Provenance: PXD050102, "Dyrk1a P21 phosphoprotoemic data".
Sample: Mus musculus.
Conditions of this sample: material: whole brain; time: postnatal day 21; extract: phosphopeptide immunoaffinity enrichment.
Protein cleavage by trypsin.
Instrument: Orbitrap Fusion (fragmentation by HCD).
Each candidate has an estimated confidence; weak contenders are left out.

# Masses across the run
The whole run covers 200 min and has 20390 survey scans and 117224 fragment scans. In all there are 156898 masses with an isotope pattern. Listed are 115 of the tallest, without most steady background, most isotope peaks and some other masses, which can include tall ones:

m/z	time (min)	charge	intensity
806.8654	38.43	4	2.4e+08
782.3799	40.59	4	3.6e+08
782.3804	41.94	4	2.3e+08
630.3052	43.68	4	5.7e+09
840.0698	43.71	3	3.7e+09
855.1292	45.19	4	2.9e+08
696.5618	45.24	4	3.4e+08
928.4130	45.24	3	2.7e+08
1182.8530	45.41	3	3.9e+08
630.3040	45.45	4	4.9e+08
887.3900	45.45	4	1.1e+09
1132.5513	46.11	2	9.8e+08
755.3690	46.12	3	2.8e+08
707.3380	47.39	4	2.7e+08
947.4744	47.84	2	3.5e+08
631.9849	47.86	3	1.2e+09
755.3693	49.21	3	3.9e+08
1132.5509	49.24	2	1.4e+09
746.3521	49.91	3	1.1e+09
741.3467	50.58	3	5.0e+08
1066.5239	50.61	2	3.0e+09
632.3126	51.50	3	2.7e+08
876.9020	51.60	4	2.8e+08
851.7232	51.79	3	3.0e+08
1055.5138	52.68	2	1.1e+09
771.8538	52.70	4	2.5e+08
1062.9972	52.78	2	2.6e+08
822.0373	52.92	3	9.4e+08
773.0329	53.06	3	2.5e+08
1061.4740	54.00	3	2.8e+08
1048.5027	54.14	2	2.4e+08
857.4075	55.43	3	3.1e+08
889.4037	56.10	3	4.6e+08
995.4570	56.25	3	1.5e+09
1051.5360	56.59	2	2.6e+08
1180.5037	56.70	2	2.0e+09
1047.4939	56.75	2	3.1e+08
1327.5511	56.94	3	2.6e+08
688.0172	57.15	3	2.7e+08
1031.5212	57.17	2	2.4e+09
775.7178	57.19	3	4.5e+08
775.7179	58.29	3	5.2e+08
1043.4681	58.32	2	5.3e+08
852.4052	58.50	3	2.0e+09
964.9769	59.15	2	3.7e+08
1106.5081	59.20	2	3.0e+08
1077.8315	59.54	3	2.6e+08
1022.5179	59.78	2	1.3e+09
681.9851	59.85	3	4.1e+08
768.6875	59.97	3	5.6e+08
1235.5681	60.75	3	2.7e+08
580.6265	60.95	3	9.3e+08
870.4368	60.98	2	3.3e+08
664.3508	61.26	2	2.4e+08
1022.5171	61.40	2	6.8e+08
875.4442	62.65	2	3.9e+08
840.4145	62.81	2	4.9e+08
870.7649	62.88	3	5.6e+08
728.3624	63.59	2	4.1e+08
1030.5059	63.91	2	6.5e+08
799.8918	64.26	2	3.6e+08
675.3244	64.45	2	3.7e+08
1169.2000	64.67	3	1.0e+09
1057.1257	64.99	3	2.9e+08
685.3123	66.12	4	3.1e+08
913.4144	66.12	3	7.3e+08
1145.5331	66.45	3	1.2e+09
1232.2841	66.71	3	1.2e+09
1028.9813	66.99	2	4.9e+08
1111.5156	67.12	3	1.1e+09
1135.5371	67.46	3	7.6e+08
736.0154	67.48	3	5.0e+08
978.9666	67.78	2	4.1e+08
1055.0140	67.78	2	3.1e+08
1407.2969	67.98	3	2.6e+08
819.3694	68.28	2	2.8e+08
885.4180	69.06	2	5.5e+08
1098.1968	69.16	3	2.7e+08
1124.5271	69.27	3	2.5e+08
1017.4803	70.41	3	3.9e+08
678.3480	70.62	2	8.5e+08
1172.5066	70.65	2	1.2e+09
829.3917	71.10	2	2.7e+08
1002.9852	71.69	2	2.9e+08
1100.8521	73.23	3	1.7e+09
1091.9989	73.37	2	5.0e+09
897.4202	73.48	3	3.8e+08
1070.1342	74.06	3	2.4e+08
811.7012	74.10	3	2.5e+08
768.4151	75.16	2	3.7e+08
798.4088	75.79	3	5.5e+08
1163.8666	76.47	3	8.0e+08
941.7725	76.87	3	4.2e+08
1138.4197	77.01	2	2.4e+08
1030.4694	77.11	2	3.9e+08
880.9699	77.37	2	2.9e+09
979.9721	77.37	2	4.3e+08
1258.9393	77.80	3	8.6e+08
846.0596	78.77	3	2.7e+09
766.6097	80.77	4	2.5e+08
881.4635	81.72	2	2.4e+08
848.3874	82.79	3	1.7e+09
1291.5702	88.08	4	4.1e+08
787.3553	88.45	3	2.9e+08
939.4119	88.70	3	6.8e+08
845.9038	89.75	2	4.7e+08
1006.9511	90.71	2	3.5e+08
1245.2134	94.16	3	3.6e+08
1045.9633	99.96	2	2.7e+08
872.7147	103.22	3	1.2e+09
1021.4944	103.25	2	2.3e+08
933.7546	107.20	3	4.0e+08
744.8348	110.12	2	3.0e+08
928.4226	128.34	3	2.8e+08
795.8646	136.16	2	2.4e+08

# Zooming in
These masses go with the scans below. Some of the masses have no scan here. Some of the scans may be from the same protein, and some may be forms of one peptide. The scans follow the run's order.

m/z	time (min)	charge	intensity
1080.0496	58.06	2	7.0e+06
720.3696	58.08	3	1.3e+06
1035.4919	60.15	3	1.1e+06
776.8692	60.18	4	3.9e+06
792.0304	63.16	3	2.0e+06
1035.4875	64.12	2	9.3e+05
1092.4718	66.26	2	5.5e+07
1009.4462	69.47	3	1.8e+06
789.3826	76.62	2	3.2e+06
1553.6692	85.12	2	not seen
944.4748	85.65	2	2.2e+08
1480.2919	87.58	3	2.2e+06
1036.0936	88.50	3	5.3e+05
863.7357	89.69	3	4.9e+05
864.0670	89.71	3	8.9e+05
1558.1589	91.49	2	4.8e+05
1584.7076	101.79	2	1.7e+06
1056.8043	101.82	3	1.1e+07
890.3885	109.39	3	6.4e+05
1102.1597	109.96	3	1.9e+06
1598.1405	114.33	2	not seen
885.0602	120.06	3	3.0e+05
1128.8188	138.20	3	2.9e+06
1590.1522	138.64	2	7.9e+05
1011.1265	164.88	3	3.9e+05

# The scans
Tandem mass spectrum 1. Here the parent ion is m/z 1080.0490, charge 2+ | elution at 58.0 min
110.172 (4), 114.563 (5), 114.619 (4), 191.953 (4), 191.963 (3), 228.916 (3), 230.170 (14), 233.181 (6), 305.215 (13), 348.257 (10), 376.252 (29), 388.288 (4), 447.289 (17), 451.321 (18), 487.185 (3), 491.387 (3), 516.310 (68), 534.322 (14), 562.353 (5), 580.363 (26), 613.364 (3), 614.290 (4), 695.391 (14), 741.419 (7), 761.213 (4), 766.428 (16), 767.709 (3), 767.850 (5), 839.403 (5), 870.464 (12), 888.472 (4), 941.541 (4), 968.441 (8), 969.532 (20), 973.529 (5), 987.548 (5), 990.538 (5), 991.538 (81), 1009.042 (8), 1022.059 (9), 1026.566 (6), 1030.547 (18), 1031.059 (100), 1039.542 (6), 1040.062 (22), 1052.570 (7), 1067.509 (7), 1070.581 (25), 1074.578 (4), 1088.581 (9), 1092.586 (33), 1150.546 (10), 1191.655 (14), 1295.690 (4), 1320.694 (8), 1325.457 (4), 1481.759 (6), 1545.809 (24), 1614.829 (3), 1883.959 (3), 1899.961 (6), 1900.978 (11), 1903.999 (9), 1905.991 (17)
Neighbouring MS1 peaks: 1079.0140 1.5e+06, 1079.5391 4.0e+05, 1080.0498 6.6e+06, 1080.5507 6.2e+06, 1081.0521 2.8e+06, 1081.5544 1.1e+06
Best match: (tmtpro)-AAS(ph)PQEVTPQADEK(tmtpro) (very high, 99%)
Annotation:
ion	m/z
intact tag	305.215
a1	348.257
b1	376.252
b2	447.289
y1	451.321
b3-H3PO4	516.310
y2-H2O	562.353
y2	580.363
b4-H3PO4	613.364
b3	614.290
y3	695.391
b5-H3PO4	741.419
y4	766.428
b5	839.403
b6-H3PO4	870.464
b6	968.441
b7-H3PO4	969.532
y6-H2O	973.529
y6	991.538
p-H3PO4++	1031.059
b7	1067.509
b8-H3PO4	1070.581
y7-H2O	1074.578
y7	1092.586
b8-H2O	1150.546
y8	1191.655
b10-H3PO4	1295.690
y9	1320.694
b12-H3PO4	1481.759
y11	1545.809
y12-H3PO4	1614.829

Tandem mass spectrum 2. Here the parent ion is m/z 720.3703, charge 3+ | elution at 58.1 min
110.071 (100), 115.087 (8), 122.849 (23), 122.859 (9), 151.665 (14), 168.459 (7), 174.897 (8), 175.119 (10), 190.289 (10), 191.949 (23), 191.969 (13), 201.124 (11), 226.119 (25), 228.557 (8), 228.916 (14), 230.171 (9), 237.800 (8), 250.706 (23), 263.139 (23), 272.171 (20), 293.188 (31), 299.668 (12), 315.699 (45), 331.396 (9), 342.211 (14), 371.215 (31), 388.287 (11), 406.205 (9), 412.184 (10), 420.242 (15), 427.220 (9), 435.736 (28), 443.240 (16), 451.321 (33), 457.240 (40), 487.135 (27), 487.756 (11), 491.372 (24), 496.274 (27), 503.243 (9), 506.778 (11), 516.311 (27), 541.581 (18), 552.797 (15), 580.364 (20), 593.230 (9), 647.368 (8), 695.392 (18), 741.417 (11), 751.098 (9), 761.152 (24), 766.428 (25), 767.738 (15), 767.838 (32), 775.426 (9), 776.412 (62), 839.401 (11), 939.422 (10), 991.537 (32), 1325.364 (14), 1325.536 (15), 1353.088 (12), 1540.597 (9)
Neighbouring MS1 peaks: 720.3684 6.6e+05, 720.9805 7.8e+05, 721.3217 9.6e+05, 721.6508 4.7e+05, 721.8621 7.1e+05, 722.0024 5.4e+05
The same neutral mass as scan 1, in a different charge state and at about the same time. The peaks in common include that scan's b5, y1, y2, y3, y4 and y6.
Best match: (tmtpro)-AAS(ph)PQEVTPQADEK(tmtpro) (very high, 99%)
Annotation:
ion	m/z
y1	451.321
y6-NH3++	487.756
y6++	496.274
b3-H3PO4	516.311
y2	580.364
y3	695.392
b5-H3PO4	741.417
y4	766.428
b5	839.401
y6	991.537

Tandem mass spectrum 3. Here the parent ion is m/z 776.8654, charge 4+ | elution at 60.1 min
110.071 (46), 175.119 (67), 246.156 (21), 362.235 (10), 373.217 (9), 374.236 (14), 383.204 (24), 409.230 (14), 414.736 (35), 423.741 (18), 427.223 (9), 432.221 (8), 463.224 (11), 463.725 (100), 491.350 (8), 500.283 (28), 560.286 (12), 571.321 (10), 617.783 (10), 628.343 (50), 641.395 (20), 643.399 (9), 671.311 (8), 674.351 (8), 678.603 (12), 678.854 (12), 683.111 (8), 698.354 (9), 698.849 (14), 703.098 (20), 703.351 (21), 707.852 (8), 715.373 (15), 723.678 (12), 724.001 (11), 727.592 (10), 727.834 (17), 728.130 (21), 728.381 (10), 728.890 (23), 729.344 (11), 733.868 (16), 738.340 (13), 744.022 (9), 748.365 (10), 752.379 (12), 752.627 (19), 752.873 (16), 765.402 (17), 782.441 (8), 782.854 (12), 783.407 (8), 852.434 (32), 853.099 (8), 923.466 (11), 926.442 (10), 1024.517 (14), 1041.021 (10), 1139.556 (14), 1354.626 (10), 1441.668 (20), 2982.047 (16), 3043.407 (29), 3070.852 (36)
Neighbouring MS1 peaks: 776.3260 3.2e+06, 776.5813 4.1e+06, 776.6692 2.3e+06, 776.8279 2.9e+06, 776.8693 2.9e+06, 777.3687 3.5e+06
Best match: (tmtpro)-S(ph)RSQT(ph)PLSTAAVSSQDTASHGAPLDR (high, 85%); else (tmtpro)-SRS(ph)QT(ph)PLSTAAVSSQDTASHGAPLDR (very low, 10%)
The fragments leave the site open.
Annotation, taking the likeliest candidate:
ion	m/z
imm. H	110.071
y1	175.119
b4-H3PO4++	373.217
y7++	383.204
b5-H3PO4++	463.725
y4	500.283
y5	571.321
b7++	617.783
y6	628.343
b10-H3PO4++	698.354
b11-H3PO4++	733.868
b10-H2O++	738.340
p-H3PO4++++	752.379
p-H3PO4++++ 13C	752.627
p-H3PO4++++ 13C2	752.873
y7	765.402
b11++	782.854
b12-H3PO4++	783.407
y8	852.434
y9	923.466
b5-H3PO4	926.442
y10	1024.517
y21++	1041.021
y11	1139.556
y13	1354.626
y14	1441.668

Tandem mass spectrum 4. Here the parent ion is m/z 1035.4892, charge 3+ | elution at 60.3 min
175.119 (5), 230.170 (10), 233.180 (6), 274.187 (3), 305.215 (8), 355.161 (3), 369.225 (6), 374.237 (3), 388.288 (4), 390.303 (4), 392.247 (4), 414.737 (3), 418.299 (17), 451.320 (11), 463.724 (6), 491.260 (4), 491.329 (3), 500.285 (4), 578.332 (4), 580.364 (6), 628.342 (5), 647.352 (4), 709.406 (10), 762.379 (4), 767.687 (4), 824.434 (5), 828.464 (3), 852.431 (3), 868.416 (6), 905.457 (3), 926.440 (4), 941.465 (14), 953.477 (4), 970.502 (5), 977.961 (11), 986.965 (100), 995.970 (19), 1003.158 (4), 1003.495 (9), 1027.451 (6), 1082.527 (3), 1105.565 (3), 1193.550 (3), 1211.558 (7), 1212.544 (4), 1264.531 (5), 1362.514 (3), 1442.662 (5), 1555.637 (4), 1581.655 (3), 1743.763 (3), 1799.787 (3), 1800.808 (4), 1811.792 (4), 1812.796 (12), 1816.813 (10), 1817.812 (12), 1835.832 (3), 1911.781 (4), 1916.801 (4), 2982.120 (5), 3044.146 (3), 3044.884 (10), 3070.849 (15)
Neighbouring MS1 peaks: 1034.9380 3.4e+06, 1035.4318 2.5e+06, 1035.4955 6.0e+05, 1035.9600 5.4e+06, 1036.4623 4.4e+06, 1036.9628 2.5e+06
Same neutral mass as scan 3, in a different charge state and at about the same time. A modification may sit on another residue here, which would move the fragments between the two sites. Shared peaks include scan 3's y1, y4, y6 and y8.
Best match: (tmtpro)-SRS(ph)QT(ph)PLSTAAVSSQDTASHGAPLDR (moderate, 65%); else (tmtpro)-S(ph)RSQT(ph)PLSTAAVSSQDTASHGAPLDR (very low, 15%)
The fragments leave the site open.
Annotation, taking the likeliest candidate:
ion	m/z
y1	175.119
intact tag	305.215
b1	392.247
b5-H3PO4++	463.724
y4	500.285
y6	628.342
y8	852.431
y9-H2O	905.457
b5-H3PO4	926.440
y22-H3PO4++	1082.527

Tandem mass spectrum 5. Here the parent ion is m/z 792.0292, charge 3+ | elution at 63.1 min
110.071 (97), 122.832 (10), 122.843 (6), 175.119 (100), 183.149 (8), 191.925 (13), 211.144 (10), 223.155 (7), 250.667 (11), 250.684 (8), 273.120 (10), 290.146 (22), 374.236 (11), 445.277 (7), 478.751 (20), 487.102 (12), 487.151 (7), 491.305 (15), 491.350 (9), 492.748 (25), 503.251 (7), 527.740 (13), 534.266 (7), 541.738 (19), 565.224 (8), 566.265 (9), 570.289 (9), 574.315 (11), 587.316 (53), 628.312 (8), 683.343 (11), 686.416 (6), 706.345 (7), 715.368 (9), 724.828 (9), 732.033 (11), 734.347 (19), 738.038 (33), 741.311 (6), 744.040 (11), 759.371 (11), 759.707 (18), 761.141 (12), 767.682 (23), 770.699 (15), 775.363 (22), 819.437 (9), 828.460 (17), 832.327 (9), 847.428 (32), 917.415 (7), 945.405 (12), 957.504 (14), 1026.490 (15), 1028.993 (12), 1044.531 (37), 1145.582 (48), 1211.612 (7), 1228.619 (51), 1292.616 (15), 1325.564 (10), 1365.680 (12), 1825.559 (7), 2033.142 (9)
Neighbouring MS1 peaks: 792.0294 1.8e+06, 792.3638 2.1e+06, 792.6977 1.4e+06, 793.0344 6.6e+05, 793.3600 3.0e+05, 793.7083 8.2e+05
Best match: (tmtpro)-S(ph)AEC(cam)LHM(ox)TSELQPSLDR (very high, 99%)
Annotation:
ion	m/z
imm. H	110.071
y1	175.119
y2-NH3	273.120
y2	290.146
b2-H3PO4	445.277
b6-H3PO4++	492.748
b6++	541.738
b7-H3PO4++	566.265
y5-NH3	570.289
b3-H3PO4	574.315
y5	587.316
y12-H2O++	706.345
y6	715.368
b10-H3PO4++	724.828
b4-H3PO4	734.347
p-H3PO4+++	759.371
p-H3PO4+++ 13C	759.707
p-CH4SO+++	770.699
y7	828.460
b4	832.327
b5-H3PO4	847.428
a5	917.415
b5	945.405
y8	957.504
y9	1044.531
y10	1145.582
y11-CH4SO	1228.619
y11	1292.616
y12-CH4SO	1365.680

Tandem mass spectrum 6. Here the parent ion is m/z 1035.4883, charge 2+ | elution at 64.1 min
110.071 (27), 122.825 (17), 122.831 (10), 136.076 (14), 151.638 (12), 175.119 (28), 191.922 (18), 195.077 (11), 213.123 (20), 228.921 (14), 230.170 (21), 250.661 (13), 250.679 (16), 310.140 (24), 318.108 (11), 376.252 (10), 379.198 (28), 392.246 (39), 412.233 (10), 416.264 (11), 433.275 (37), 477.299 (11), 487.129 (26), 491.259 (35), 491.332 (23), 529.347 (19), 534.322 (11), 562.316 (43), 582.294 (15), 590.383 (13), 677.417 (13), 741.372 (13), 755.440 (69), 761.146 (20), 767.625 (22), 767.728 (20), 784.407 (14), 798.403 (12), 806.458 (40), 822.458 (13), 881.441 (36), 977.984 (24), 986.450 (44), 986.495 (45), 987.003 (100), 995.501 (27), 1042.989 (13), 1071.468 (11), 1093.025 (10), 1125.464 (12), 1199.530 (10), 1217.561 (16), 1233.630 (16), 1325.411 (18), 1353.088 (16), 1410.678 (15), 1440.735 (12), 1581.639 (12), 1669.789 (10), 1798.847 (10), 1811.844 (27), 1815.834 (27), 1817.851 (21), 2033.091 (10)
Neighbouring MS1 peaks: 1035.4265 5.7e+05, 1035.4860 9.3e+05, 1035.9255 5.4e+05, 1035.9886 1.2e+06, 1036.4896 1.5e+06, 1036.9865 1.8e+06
Best match: (tmtpro)-QEPTC(cam)NNS(ph)PELQLR (moderate, 80%); else (tmtpro)-QEPT(ph)C(cam)NNSPELQLR (very low, 10%)
The fragments leave the site open.
Annotation, taking the likeliest candidate:
ion	m/z
y1	175.119
y3	416.264
b1	433.275
y4	529.347
a2	534.322
b2	562.316
y6	755.440
p-H3PO4++	986.495
p-H3PO4++ 13C	987.003
b8-H3PO4	1217.561
y12-H3PO4	1410.678

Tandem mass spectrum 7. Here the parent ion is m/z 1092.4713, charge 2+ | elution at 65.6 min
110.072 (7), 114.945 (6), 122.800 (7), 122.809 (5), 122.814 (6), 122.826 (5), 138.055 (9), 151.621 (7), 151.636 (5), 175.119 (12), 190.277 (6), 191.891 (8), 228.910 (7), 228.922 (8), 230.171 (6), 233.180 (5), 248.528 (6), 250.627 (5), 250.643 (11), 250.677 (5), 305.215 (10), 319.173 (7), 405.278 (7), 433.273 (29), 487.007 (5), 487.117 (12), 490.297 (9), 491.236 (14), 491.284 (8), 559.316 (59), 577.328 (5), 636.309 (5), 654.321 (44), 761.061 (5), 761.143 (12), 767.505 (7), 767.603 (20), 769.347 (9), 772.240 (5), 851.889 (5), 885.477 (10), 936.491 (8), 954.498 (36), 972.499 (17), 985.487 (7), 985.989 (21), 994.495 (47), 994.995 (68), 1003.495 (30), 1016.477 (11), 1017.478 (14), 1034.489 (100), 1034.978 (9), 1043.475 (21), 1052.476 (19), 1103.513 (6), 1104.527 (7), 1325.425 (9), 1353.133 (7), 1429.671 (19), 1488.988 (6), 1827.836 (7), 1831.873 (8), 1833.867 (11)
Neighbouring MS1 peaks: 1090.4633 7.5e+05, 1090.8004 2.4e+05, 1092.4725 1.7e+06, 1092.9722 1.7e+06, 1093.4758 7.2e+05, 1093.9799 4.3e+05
Best match: (tmtpro)-QGS(ph)PTQS(ph)PPADTSFGSR (very high, 98%)
Annotation:
ion	m/z
y1	175.119
intact tag	305.215
y3	319.173
a1	405.278
b1	433.273
b2	490.297
b3-H3PO4	559.316
y6-H2O	636.309
y6	654.321
y7	769.347
b6-H3PO4	885.477
y10-H2O	1016.477
y10-H2O 13C	1017.478
y10	1034.489
p-H3PO4++	1043.475
b7-H3PO4	1052.476
y11-H3PO4	1103.513
y14-H3PO4	1429.671

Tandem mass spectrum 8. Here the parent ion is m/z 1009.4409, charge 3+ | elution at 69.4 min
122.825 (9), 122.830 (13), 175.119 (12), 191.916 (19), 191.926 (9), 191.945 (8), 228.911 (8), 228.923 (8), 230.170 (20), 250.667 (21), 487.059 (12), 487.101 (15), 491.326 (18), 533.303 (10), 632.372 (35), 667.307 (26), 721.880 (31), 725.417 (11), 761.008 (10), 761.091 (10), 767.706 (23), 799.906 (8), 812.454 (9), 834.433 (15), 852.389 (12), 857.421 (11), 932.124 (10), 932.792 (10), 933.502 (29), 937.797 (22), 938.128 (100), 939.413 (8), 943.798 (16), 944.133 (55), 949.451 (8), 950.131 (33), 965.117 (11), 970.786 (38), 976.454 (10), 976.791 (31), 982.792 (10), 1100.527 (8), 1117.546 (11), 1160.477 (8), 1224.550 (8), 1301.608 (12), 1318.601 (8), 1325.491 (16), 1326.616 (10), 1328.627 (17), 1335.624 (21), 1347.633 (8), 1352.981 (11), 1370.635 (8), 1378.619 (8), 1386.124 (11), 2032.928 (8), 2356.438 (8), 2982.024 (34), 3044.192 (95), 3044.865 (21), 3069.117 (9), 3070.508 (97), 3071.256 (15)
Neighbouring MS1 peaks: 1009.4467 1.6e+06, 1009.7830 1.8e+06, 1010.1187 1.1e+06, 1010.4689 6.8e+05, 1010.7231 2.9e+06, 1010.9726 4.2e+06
Best match: (tmtpro)-SC(cam)DNASAK(tmtpro)SS(ph)DS(ph)DVSDVSAISR (low, 55%); else (tmtpro)-SC(cam)DNASAK(tmtpro)S(ph)SDS(ph)DVSDVSAISR (very low, 30%)
The fragments leave the site open.
Annotation, taking the likeliest candidate:
ion	m/z
y1	175.119
y5	533.303
y6	632.372
b3	667.307
b8++	721.880
b10-H3PO4++	799.906
y8	834.433
b5	852.389
b11-H3PO4++	857.421
y9	933.502
b6	939.413
p-H3PO4+++	976.791
y11-H3PO4	1117.546

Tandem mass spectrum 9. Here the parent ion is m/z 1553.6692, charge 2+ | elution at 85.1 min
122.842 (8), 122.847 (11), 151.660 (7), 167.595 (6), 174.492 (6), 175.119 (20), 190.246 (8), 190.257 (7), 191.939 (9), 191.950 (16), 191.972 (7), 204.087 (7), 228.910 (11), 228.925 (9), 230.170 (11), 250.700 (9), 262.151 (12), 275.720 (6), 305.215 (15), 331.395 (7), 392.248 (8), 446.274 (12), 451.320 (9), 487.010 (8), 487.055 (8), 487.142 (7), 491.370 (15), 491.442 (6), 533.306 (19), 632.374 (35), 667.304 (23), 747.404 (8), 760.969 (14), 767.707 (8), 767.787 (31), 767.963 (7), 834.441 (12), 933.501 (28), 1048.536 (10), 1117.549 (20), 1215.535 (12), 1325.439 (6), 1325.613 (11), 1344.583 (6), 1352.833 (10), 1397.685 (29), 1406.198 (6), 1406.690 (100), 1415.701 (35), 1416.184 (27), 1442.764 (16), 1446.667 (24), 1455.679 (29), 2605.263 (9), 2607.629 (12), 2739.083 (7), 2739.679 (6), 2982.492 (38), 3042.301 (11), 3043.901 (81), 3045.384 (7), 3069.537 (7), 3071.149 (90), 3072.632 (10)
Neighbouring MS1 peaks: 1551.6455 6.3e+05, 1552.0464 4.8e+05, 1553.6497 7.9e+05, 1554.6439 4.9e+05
Best match: (tmtpro)-SC(cam)DNASAK(tmtpro)S(ph)S(ph)DS(ph)DVSDVSAISR (moderate, 70%); else (tmtpro)-SC(cam)DNAS(ph)AK(tmtpro)S(ph)SDS(ph)DVSDVSAISR (very low, 15%); else (tmtpro)-SC(cam)DNAS(ph)AK(tmtpro)SS(ph)DS(ph)DVSDVSAISR (very low, 10%)
The fragments leave the site open.
Annotation, taking the likeliest candidate:
ion	m/z
y1	175.119
y2	262.151
intact tag	305.215
b1	392.248
y4	446.274
y5	533.306
y6	632.374
b3	667.304
y7	747.404
y8	834.441
y9	933.501
y10	1048.536
y11-H3PO4	1117.549
y11	1215.535
b8	1442.764

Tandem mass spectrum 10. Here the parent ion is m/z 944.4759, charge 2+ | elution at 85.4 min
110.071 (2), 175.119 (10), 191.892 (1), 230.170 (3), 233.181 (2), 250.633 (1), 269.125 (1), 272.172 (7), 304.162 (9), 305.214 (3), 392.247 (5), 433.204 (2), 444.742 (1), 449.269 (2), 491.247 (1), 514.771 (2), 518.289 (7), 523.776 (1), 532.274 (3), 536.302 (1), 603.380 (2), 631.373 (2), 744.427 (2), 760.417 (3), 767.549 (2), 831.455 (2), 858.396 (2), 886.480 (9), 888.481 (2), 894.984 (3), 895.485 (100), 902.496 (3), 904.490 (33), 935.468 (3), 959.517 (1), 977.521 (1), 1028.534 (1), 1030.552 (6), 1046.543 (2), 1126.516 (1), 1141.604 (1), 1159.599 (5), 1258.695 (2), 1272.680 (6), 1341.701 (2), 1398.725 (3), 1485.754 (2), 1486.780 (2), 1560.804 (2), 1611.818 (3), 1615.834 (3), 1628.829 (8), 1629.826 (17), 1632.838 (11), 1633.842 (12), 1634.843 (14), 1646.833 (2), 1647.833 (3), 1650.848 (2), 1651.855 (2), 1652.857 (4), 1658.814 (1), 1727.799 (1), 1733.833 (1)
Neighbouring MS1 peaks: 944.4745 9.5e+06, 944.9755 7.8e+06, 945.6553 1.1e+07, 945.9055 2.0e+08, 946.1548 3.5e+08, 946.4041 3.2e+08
Best match: (tmtpro)-SGS(ph)IEQASLVVEER (very high, 99%)
Annotation:
ion	m/z
y1	175.119
y2	304.162
intact tag	305.214
b1	392.247
y3	433.204
b2	449.269
b3-H3PO4	518.289
y4	532.274
b4-H3PO4	631.373
y6	744.427
b5-H3PO4	760.417
y7	831.455
b5	858.396
b6-H3PO4	888.481
p-H3PO4++	895.485
y8	902.496
p-H2O++	935.468
b7-H3PO4	959.517
y9	1030.552
b8-H3PO4	1046.543
b8-H2O	1126.516
y10	1159.599
b10-H3PO4	1258.695
y11	1272.680
y12-H3PO4	1341.701
y13-H3PO4	1398.725

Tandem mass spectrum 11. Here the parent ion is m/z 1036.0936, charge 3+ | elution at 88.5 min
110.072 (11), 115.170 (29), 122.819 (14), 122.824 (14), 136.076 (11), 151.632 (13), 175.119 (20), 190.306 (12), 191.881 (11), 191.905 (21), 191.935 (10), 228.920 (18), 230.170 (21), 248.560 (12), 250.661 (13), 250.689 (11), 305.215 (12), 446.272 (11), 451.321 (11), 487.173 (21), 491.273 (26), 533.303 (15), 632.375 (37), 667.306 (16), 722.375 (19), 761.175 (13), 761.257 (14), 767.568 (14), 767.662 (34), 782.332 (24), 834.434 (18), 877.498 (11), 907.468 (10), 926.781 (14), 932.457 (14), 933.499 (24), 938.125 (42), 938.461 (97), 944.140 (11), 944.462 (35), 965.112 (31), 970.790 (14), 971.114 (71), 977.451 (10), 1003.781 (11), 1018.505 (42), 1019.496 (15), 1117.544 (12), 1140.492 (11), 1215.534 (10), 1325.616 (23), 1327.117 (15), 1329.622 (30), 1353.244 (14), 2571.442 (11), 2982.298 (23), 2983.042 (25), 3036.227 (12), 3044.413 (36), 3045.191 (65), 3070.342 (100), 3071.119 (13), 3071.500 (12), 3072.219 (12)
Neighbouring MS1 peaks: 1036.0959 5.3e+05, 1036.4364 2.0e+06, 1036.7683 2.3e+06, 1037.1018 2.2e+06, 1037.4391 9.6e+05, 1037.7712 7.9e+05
Best match: (tmtpro)-SC(cam)DNAS(ph)AK(tmtpro)S(ph)SDS(ph)DVSDVSAISR (very low, 35%); else (tmtpro)-SC(cam)DNAS(ph)AK(tmtpro)SS(ph)DS(ph)DVSDVSAISR (very low, 35%); else (tmtpro)-SC(cam)DNASAK(tmtpro)S(ph)S(ph)DS(ph)DVSDVSAISR (very low, 5%)
The fragments leave the site open.
Annotation, taking the likeliest candidate:
ion	m/z
y1	175.119
intact tag	305.215
y4	446.272
y5	533.303
y6	632.375
b3	667.306
y8	834.434
y9	933.499
y11-H3PO4	1117.544
y11	1215.534

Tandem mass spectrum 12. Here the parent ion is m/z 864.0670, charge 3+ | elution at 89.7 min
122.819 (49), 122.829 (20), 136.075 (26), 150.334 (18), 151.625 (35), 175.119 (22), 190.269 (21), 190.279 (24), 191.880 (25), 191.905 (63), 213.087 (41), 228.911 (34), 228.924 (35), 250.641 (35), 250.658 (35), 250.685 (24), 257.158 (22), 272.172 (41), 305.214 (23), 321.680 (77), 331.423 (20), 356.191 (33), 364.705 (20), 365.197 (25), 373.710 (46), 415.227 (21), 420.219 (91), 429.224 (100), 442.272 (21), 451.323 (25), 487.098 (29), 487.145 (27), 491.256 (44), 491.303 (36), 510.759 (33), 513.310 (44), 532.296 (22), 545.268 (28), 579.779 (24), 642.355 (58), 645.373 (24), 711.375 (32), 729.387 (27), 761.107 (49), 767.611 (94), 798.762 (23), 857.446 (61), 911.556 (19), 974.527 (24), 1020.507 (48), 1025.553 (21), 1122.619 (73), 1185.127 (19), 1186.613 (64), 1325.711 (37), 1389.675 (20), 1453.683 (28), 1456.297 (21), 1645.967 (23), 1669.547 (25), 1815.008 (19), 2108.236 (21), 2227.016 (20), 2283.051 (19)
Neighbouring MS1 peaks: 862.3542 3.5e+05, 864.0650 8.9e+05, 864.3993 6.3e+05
Best match: (tmtpro)-HAESQYS(ph)SEPDSELLM(ox)LPR via the M+1 peak (high, 85%); else (tmtpro)-HAESQYSS(ph)EPDSELLM(ox)LPR via the M+1 peak (very low, 15%)
The fragments leave the site open.
Annotation, taking the likeliest candidate:
ion	m/z
imm. Y	136.075
y1	175.119
internal-PD	213.087
b2++	257.158
y2	272.172
intact tag	305.214
b3++	321.680
b4-H2O++	356.191
b4++	365.197
b5-H2O++	420.219
b5++	429.224
b1	442.272
b6++	510.759
b2	513.310
y4	532.296
b7-H3PO4++	545.268
b3	642.355
y5	645.373
b4-H2O	711.375
b4	729.387
b5	857.446
y8	974.527
b6	1020.507
y10-CH4SO	1122.619
y10	1186.613

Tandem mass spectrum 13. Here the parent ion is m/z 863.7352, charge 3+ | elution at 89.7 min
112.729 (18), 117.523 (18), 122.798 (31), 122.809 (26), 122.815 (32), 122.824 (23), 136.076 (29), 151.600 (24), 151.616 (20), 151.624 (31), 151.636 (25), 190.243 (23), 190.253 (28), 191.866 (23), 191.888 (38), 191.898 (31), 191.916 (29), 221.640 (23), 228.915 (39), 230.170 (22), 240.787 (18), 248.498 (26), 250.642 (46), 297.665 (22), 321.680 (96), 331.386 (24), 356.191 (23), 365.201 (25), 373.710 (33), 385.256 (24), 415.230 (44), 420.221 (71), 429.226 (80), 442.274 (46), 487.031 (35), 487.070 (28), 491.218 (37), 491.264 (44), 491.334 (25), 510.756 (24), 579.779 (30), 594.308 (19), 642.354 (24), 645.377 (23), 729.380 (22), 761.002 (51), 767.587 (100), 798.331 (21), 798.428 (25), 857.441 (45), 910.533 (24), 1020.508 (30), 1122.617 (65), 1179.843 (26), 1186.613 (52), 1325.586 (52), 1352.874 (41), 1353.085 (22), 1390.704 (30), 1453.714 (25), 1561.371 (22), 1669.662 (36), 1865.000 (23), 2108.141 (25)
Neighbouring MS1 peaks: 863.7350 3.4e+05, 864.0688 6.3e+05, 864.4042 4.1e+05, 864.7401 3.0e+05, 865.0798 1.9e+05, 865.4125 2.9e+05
Best match: (tmtpro)-HAESQYSS(ph)EPDSELLM(ox)LPR (low, 55%); else (tmtpro)-HAESQYS(ph)SEPDSELLM(ox)LPR (very low, 35%)
The fragments leave the site open.
Annotation, taking the likeliest candidate:
ion	m/z
imm. Y	136.076
b1++	221.640
b3++	321.680
b4-H2O++	356.191
b4++	365.201
y3	385.256
b5-H2O++	420.221
b5++	429.226
b1	442.274
b6++	510.756
b3	642.354
y5	645.377
b4	729.380
b5	857.441
y8-CH4SO	910.533
b6	1020.508
y10-CH4SO	1122.617
y10	1186.613

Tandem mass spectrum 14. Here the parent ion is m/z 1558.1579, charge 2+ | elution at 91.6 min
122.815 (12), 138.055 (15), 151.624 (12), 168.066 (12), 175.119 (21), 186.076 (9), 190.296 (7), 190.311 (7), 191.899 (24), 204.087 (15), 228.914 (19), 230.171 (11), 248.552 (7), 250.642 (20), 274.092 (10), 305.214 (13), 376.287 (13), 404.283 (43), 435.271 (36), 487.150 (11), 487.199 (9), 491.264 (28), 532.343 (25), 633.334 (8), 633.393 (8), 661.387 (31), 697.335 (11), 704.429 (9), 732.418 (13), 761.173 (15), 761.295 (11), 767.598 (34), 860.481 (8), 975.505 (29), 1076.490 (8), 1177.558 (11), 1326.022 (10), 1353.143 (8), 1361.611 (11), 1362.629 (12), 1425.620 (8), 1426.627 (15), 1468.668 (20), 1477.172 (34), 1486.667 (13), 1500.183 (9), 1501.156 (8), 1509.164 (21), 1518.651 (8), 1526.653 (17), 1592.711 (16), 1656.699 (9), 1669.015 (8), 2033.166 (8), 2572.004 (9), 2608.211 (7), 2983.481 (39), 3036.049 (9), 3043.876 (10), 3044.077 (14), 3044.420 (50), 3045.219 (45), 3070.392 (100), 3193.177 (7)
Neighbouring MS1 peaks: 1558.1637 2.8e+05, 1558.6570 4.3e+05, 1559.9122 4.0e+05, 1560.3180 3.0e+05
Best match: (tmtpro)-VQEAQDSDS(ph)DTEGGATGGEAEM(ox)DFLR (moderate, 75%); else (tmtpro)-VQEAQDS(ph)DSDTEGGATGGEAEM(ox)DFLR (very low, 10%)
The fragments leave the site open.
Annotation, taking the likeliest candidate:
ion	m/z
y1	175.119
intact tag	305.214
a1	376.287
b1	404.283
y3	435.271
b2	532.343
y5-CH4SO	633.334
a3	633.393
b3	661.387
y5	697.335
a4	704.429
b4	732.418
b5	860.481
b6	975.505
b8	1177.558
b10-H3PO4	1361.611
y14-CH4SO	1362.629
y14	1426.627
p-H3PO4++	1509.164
y16-CH4SO	1592.711

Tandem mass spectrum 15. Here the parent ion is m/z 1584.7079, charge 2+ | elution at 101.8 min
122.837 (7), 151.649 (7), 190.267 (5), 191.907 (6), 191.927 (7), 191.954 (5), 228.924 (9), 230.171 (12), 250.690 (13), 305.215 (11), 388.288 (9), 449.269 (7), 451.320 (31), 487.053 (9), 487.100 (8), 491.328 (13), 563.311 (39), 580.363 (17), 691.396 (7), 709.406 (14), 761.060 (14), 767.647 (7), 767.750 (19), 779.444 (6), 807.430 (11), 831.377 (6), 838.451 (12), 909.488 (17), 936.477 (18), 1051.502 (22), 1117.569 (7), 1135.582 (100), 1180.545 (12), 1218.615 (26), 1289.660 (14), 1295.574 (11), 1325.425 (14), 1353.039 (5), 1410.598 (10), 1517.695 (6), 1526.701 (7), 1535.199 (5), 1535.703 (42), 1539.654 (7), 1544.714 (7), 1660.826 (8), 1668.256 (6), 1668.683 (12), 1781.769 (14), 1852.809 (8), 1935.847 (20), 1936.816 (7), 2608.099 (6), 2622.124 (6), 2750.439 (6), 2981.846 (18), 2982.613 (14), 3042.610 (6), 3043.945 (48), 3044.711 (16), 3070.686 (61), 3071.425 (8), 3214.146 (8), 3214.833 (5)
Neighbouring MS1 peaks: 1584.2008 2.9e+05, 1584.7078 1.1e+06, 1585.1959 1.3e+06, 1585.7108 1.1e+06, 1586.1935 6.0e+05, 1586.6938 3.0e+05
Best match: (tmtpro)-GSNPFEDEDDEELAT(ph)PEAEEEK(tmtpro) (very high, 99%)
Annotation:
ion	m/z
intact tag	305.215
b2	449.269
y1	451.320
b3	563.311
y2	580.363
y3-H2O	691.396
y3	709.406
a5	779.444
b5	807.430
y4	838.451
y5	909.488
b6	936.477
b7	1051.502
y7-H2O	1117.569
y7	1135.582
b8	1180.545
y8-H3PO4	1218.615
y9-H3PO4	1289.660
b9	1295.574
b10	1410.598
p-H3PO4++	1535.703
b11	1539.654
y12-H3PO4	1660.826
b12	1668.683
b13	1781.769
b14	1852.809
b15-H3PO4	1935.847

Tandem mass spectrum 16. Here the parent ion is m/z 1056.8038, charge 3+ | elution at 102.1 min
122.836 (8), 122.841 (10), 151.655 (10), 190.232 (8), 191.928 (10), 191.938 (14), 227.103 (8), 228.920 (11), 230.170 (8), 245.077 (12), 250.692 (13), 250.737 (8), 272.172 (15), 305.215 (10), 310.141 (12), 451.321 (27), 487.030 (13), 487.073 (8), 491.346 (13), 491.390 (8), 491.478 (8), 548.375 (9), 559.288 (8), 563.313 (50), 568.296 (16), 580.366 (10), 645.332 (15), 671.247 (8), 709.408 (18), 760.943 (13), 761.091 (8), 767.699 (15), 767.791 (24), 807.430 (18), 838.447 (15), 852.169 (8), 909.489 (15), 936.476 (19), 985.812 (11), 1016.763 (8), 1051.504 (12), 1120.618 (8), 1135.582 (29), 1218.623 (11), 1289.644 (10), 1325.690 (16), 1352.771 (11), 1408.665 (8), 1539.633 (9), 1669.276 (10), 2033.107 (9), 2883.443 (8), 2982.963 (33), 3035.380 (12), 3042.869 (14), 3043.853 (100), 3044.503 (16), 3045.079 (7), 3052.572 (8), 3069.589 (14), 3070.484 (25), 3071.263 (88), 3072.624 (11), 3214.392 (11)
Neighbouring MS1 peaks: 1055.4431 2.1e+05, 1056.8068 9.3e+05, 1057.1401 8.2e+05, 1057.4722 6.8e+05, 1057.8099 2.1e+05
Same neutral mass as scan 15, in a different charge state and at about the same time. Shared peaks include that scan's b7, b11, y1, y2, y3, y4, y5 and y7.
Best match: (tmtpro)-GSNPFEDEDDEELAT(ph)PEAEEEK(tmtpro) (very high, 99%)
Annotation:
ion	m/z
intact tag	305.215
y1	451.321
y7-H2O++	559.288
b3	563.313
y7++	568.296
y2	580.366
y9-H3PO4++	645.332
y3	709.408
b5	807.430
y4	838.447
y5	909.489
b6	936.476
b7	1051.504
y7	1135.582
y8-H3PO4	1218.623
b11	1539.633

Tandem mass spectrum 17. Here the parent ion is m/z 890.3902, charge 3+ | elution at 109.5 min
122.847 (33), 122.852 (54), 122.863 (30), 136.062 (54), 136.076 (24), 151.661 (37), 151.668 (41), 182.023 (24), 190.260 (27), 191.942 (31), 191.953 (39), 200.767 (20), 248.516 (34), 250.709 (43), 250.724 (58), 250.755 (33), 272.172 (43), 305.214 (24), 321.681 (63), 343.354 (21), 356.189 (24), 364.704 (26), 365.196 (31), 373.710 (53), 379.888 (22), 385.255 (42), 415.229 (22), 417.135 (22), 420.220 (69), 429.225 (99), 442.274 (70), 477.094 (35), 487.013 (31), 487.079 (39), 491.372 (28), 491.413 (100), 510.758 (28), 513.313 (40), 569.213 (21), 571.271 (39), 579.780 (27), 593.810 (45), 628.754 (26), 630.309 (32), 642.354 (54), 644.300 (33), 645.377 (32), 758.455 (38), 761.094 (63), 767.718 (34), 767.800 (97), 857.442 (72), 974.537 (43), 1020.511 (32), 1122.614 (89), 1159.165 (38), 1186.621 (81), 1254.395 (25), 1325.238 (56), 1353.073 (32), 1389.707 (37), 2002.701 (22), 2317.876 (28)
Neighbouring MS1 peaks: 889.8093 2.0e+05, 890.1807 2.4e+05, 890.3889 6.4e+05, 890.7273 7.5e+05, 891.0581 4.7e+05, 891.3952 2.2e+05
Best match: (tmtpro)-HAESQYS(ph)S(ph)EPDSELLM(ox)LPR (very high, 98%)
Annotation:
ion	m/z
imm. Y	136.076
y2	272.172
intact tag	305.214
b3++	321.681
b4-H2O++	356.189
b4++	365.196
y3	385.255
b5-H2O++	420.220
b5++	429.225
b1	442.274
b6++	510.758
b2	513.313
y10++	593.810
b3	642.354
y5	645.377
y6	758.455
b5	857.442
y8	974.537
b6	1020.511
y10-CH4SO	1122.614
y10	1186.621

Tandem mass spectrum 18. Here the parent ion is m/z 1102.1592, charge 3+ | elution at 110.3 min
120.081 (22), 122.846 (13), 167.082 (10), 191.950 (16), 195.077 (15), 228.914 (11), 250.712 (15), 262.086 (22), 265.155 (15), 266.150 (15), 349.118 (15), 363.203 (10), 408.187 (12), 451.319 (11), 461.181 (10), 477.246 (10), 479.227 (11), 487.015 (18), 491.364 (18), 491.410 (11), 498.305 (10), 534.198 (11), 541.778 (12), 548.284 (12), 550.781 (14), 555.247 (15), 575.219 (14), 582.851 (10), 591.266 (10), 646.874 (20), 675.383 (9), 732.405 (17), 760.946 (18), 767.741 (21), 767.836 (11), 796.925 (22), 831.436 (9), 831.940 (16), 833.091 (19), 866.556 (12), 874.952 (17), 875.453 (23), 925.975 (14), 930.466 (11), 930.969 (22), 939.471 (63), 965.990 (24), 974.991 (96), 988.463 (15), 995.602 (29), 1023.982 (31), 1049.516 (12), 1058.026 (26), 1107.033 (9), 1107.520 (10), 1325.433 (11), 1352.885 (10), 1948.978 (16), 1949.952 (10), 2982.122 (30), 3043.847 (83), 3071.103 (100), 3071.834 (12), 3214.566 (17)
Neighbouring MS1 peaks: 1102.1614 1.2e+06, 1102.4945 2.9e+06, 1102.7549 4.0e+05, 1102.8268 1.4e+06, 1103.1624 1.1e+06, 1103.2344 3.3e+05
Best match: (tmtpro)-EK(tmtpro)EPAEGNES(ph)SEAPS(ph)PVNAM(ox)NSFV (moderate, 75%); else (tmtpro)-EK(tmtpro)EPAEGNES(ph)SEAPSPVNAM(ox)NS(ph)FV (very low, 20%)
The fragments leave the site open.
Annotation, taking the likeliest candidate:
ion	m/z
imm. F	120.081
y2	265.155
internal-M(ox)NS	349.118
internal-PS(ph)PV	461.181
b3++	498.305
b6++	646.874
b7++	675.383
b8++	732.405
b9++	796.925
b10-H3PO4++	831.436
b10-H3PO4++ 13C	831.940
b2	866.556
b11-H3PO4++	874.952
b11-H3PO4++ 13C	875.453
y9-CH4SO	930.466
b12-H3PO4++	939.471
b13-H3PO4++	974.991
b12++	988.463
b3	995.602
b13++	1023.982
b13-H3PO4	1948.978

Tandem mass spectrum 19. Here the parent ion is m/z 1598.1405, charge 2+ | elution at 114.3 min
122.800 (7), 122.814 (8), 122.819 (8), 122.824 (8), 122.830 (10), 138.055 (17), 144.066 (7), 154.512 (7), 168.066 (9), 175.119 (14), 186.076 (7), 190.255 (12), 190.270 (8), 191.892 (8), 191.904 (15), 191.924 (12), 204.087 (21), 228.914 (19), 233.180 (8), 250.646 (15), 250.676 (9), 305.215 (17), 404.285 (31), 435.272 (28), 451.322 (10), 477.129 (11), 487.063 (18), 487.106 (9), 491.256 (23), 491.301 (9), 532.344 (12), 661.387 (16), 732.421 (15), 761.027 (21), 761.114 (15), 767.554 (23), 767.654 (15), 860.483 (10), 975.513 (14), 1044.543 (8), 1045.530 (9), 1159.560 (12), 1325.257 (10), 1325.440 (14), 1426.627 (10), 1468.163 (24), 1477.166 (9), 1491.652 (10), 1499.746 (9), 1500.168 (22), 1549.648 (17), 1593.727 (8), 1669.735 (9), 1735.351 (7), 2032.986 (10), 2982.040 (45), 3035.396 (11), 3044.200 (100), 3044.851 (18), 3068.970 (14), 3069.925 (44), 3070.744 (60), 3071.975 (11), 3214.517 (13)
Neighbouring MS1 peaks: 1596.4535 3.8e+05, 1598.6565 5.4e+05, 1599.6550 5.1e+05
Best match: (tmtpro)-VQEAQDS(ph)DS(ph)DTEGGATGGEAEM(ox)DFLR (low, 55%); else (tmtpro)-VQEAQDS(ph)DSDT(ph)EGGATGGEAEM(ox)DFLR (very low, 25%); else (tmtpro)-VQEAQDSDS(ph)DT(ph)EGGATGGEAEM(ox)DFLR (very low, 10%)
The fragments leave the site open.
Annotation, taking the likeliest candidate:
ion	m/z
y1	175.119
intact tag	305.215
b1	404.285
y3	435.272
b2	532.344
b3	661.387
b4	732.421
b5	860.483
b6	975.513
b8-H3PO4	1159.560
y14	1426.627

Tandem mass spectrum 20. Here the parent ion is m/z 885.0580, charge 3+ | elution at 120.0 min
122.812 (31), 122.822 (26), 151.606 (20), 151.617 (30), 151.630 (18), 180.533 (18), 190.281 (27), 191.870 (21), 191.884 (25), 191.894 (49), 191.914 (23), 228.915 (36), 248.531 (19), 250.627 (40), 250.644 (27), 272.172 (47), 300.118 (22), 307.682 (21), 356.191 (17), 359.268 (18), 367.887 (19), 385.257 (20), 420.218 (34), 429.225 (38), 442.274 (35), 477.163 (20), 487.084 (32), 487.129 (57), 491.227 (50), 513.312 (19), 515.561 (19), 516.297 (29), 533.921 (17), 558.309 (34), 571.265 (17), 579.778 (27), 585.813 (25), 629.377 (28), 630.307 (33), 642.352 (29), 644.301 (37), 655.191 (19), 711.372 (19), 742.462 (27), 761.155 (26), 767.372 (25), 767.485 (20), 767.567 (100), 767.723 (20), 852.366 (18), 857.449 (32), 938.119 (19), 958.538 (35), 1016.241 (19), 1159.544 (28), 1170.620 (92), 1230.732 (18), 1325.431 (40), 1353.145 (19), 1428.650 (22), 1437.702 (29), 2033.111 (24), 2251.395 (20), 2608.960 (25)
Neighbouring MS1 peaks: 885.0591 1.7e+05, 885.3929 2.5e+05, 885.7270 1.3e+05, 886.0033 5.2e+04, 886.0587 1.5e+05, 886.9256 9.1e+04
Best match: (tmtpro)-HAESQY(ph)SS(ph)EPDSELLMLPR (very low, 25%); else (tmtpro)-HAESQYS(ph)S(ph)EPDSELLMLPR (very low, 20%); else (tmtpro)-HAESQY(ph)S(ph)SEPDSELLMLPR (very low, 15%); else (tmtpro)-HAES(ph)QYSS(ph)EPDSELLMLPR (very low, 15%)
The fragments leave the site open.
Annotation, taking the likeliest candidate:
ion	m/z
y2	272.172
internal-PDS	300.118
b4-H2O++	356.191
y3	385.257
b5-H2O++	420.218
b5++	429.225
b1	442.274
b2	513.312
y4	516.297
y10++	585.813
y5	629.377
b3	642.352
b4-H2O	711.372
y6	742.462
b5	857.449
y8	958.538
y10	1170.620

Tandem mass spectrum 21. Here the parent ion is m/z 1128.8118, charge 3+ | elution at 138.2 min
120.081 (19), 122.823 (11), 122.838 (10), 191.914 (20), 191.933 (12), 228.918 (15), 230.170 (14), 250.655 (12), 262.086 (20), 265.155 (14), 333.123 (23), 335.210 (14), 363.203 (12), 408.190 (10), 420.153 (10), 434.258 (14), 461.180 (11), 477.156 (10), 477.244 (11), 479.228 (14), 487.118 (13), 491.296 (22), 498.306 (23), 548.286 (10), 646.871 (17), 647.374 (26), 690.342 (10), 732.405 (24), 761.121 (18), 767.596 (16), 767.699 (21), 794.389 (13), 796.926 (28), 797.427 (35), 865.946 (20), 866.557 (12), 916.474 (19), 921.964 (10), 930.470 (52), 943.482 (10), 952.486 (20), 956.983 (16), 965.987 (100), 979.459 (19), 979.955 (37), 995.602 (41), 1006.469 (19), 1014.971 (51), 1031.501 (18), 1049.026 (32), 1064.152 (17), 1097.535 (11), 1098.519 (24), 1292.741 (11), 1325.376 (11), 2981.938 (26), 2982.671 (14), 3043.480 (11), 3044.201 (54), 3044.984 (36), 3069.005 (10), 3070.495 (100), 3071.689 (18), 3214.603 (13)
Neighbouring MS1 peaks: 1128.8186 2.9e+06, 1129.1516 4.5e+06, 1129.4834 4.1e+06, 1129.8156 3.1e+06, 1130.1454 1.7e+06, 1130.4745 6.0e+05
Best match: (tmtpro)-EK(tmtpro)EPAEGNES(ph)S(ph)EAPS(ph)PVNAM(ox)NSFV (low, 60%); else (tmtpro)-EK(tmtpro)EPAEGNES(ph)S(ph)EAPSPVNAM(ox)NS(ph)FV (very low, 25%)
The fragments leave the site open.
Annotation, taking the likeliest candidate:
ion	m/z
imm. F	120.081
y2	265.155
b1	434.258
b3++	498.306
b6++	646.871
b6++ 13C	647.374
b8++	732.405
b9++	796.926
b9++ 13C	797.427
b2	866.557
y9-CH4SO	930.470
b12-H3PO4++	979.459
b12-H3PO4++ 13C	979.955
b3	995.602
b13-H3PO4++	1014.971
b6	1292.741

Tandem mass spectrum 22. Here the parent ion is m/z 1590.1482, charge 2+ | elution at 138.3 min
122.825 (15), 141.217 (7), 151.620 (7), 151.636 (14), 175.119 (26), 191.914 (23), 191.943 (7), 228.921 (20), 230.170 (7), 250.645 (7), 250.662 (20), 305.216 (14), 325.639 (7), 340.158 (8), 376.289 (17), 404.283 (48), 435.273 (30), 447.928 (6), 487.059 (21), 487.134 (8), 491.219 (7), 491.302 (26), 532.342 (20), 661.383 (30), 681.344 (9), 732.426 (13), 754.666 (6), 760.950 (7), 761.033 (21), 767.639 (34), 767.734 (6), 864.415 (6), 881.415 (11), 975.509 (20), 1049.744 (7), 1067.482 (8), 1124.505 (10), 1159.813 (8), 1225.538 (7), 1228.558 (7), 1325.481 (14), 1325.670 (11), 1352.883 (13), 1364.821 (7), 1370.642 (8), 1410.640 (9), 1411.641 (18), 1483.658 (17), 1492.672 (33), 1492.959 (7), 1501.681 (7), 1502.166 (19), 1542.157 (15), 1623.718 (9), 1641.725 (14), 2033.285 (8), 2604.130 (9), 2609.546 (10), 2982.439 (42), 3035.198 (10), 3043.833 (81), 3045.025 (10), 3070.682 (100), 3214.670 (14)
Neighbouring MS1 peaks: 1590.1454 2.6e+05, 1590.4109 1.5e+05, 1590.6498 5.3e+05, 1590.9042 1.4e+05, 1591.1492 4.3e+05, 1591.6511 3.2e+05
Best match: (tmtpro)-VQEAQDS(ph)DS(ph)DTEGGATGGEAEMDFLR (low, 60%); else (tmtpro)-VQEAQDS(ph)DSDT(ph)EGGATGGEAEMDFLR (very low, 20%); else (tmtpro)-VQEAQDSDS(ph)DT(ph)EGGATGGEAEMDFLR (very low, 15%)
The fragments leave the site open.
Annotation, taking the likeliest candidate:
ion	m/z
y1	175.119
intact tag	305.216
a1	376.289
b1	404.283
y3	435.273
b2	532.342
b3	661.383
y5	681.344
b4	732.426
y7	881.415
b6	975.509
y9	1067.482
y10	1124.505
y11	1225.538
y14	1410.640
y16-NH3	1623.718

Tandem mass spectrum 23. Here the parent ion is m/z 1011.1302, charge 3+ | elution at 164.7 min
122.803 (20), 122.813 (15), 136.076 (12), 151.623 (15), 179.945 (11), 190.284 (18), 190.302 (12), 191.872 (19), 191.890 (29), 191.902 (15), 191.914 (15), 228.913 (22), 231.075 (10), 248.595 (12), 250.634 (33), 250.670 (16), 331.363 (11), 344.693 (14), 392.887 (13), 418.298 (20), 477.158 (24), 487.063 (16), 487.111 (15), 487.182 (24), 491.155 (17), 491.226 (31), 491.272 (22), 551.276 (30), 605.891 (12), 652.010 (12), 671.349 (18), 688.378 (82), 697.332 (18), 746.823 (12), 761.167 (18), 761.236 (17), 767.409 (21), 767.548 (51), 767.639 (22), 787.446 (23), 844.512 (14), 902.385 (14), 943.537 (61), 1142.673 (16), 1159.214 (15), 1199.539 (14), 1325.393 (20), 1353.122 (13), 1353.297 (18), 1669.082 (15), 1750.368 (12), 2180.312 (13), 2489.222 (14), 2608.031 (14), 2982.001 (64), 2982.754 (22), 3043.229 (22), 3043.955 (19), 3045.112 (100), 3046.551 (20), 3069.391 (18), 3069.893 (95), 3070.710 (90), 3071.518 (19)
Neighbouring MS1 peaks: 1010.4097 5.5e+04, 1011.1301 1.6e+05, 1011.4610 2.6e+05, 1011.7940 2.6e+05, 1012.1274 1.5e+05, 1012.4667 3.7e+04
Best match: (tmtpro)-ISDS(ph)DIS(ph)DYEVDDGIGVVPPVGYR (very low, 20%); else (tmtpro)-IS(ph)DSDIS(ph)DYEVDDGIGVVPPVGYR (very low, 15%); else (tmtpro)-IS(ph)DSDISDY(ph)EVDDGIGVVPPVGYR (very low, 15%); else (tmtpro)-ISDS(ph)DISDY(ph)EVDDGIGVVPPVGYR (very low, 10%)
The fragments leave the site open.
Annotation, taking the likeliest candidate:
ion	m/z
imm. Y	136.076
y6++	344.693
b1	418.298
y6-NH3	671.349
y6	688.378
y7	787.446
b5	902.385
y9	943.537

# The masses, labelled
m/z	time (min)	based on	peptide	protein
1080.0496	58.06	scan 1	(tmtpro)-AAS(ph)PQEVTPQADEK(tmtpro)	Nsd1
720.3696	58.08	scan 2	(tmtpro)-AAS(ph)PQEVTPQADEK(tmtpro)	Nsd1
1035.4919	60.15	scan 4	(tmtpro)-SRS(ph)QT(ph)PLSTAAVSSQDTASHGAPLDR (uncertain)	Rims1, if the peptide is right
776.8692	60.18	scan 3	(tmtpro)-S(ph)RSQT(ph)PLSTAAVSSQDTASHGAPLDR (site uncertain)	Rims1
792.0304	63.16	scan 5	(tmtpro)-S(ph)AEC(cam)LHM(ox)TSELQPSLDR	Rims1
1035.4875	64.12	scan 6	(tmtpro)-QEPTC(cam)NNS(ph)PELQLR (site uncertain)	Nsd1
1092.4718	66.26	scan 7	(tmtpro)-QGS(ph)PTQS(ph)PPADTSFGSR	Rims1
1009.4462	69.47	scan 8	(tmtpro)-SC(cam)DNASAK(tmtpro)SS(ph)DS(ph)DVSDVSAISR (site uncertain)	Rims1
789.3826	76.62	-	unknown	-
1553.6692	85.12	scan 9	(tmtpro)-SC(cam)DNASAK(tmtpro)S(ph)S(ph)DS(ph)DVSDVSAISR (site uncertain)	Rims1
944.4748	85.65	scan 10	(tmtpro)-SGS(ph)IEQASLVVEER	Rims1
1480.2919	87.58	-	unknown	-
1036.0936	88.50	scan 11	(tmtpro)-SC(cam)DNAS(ph)AK(tmtpro)S(ph)SDS(ph)DVSDVSAISR (only a guess)	Rims1, if the peptide is right
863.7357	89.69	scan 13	(tmtpro)-HAESQYSS(ph)EPDSELLM(ox)LPR (site uncertain)	Rims1
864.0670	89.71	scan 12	(tmtpro)-HAESQYS(ph)SEPDSELLM(ox)LPR via the M+1 peak (site uncertain)	Rims1
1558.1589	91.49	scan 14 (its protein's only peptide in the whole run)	(tmtpro)-VQEAQDSDS(ph)DTEGGATGGEAEM(ox)DFLR (site uncertain)	Sirt2 (rests on one peptide)
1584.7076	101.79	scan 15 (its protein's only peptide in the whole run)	(tmtpro)-GSNPFEDEDDEELAT(ph)PEAEEEK(tmtpro)	Exoc8 (rests on one peptide)
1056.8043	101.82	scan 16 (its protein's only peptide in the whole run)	(tmtpro)-GSNPFEDEDDEELAT(ph)PEAEEEK(tmtpro)	Exoc8 (rests on one peptide)
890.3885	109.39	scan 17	(tmtpro)-HAESQYS(ph)S(ph)EPDSELLM(ox)LPR	Rims1
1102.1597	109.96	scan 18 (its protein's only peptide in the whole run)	(tmtpro)-EK(tmtpro)EPAEGNES(ph)SEAPS(ph)PVNAM(ox)NSFV (site uncertain)	Nrcam (rests on one peptide)
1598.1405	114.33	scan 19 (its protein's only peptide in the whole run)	(tmtpro)-VQEAQDS(ph)DS(ph)DTEGGATGGEAEM(ox)DFLR (site uncertain)	Sirt2 (rests on one peptide)
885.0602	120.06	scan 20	(tmtpro)-HAESQY(ph)SS(ph)EPDSELLMLPR (only a guess)	Rims1, if the peptide is right
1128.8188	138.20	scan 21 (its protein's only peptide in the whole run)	(tmtpro)-EK(tmtpro)EPAEGNES(ph)S(ph)EAPS(ph)PVNAM(ox)NSFV (site uncertain)	Nrcam (rests on one peptide)
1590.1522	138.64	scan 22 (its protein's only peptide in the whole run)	(tmtpro)-VQEAQDS(ph)DS(ph)DTEGGATGGEAEMDFLR (site uncertain)	Sirt2 (rests on one peptide)
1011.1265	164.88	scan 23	(tmtpro)-ISDS(ph)DIS(ph)DYEVDDGIGVVPPVGYR (only a guess)	Rims1, if the peptide is right

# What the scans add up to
- Scans 1, 2 and 6: 2 peptides of Histone-lysine N-methyltransferase, H3 lysine-36 specific (Nsd1, O88491). These scans cover residues 129-142 and 2367-2380 of its 2588 residues.
- Scans 3, 5, 7, 8, 9, 10, 12, 13 and 17: 6 peptides of Regulating synaptic membrane exocytosis protein 1 (Rims1, Q99NE5). These scans cover residues 239-264, 842-860, 866-882, 1021-1037, 1049-1062 and 1102-1123 of its 1463 residues. Scans 4, 11, 20 and 23 may belong here too.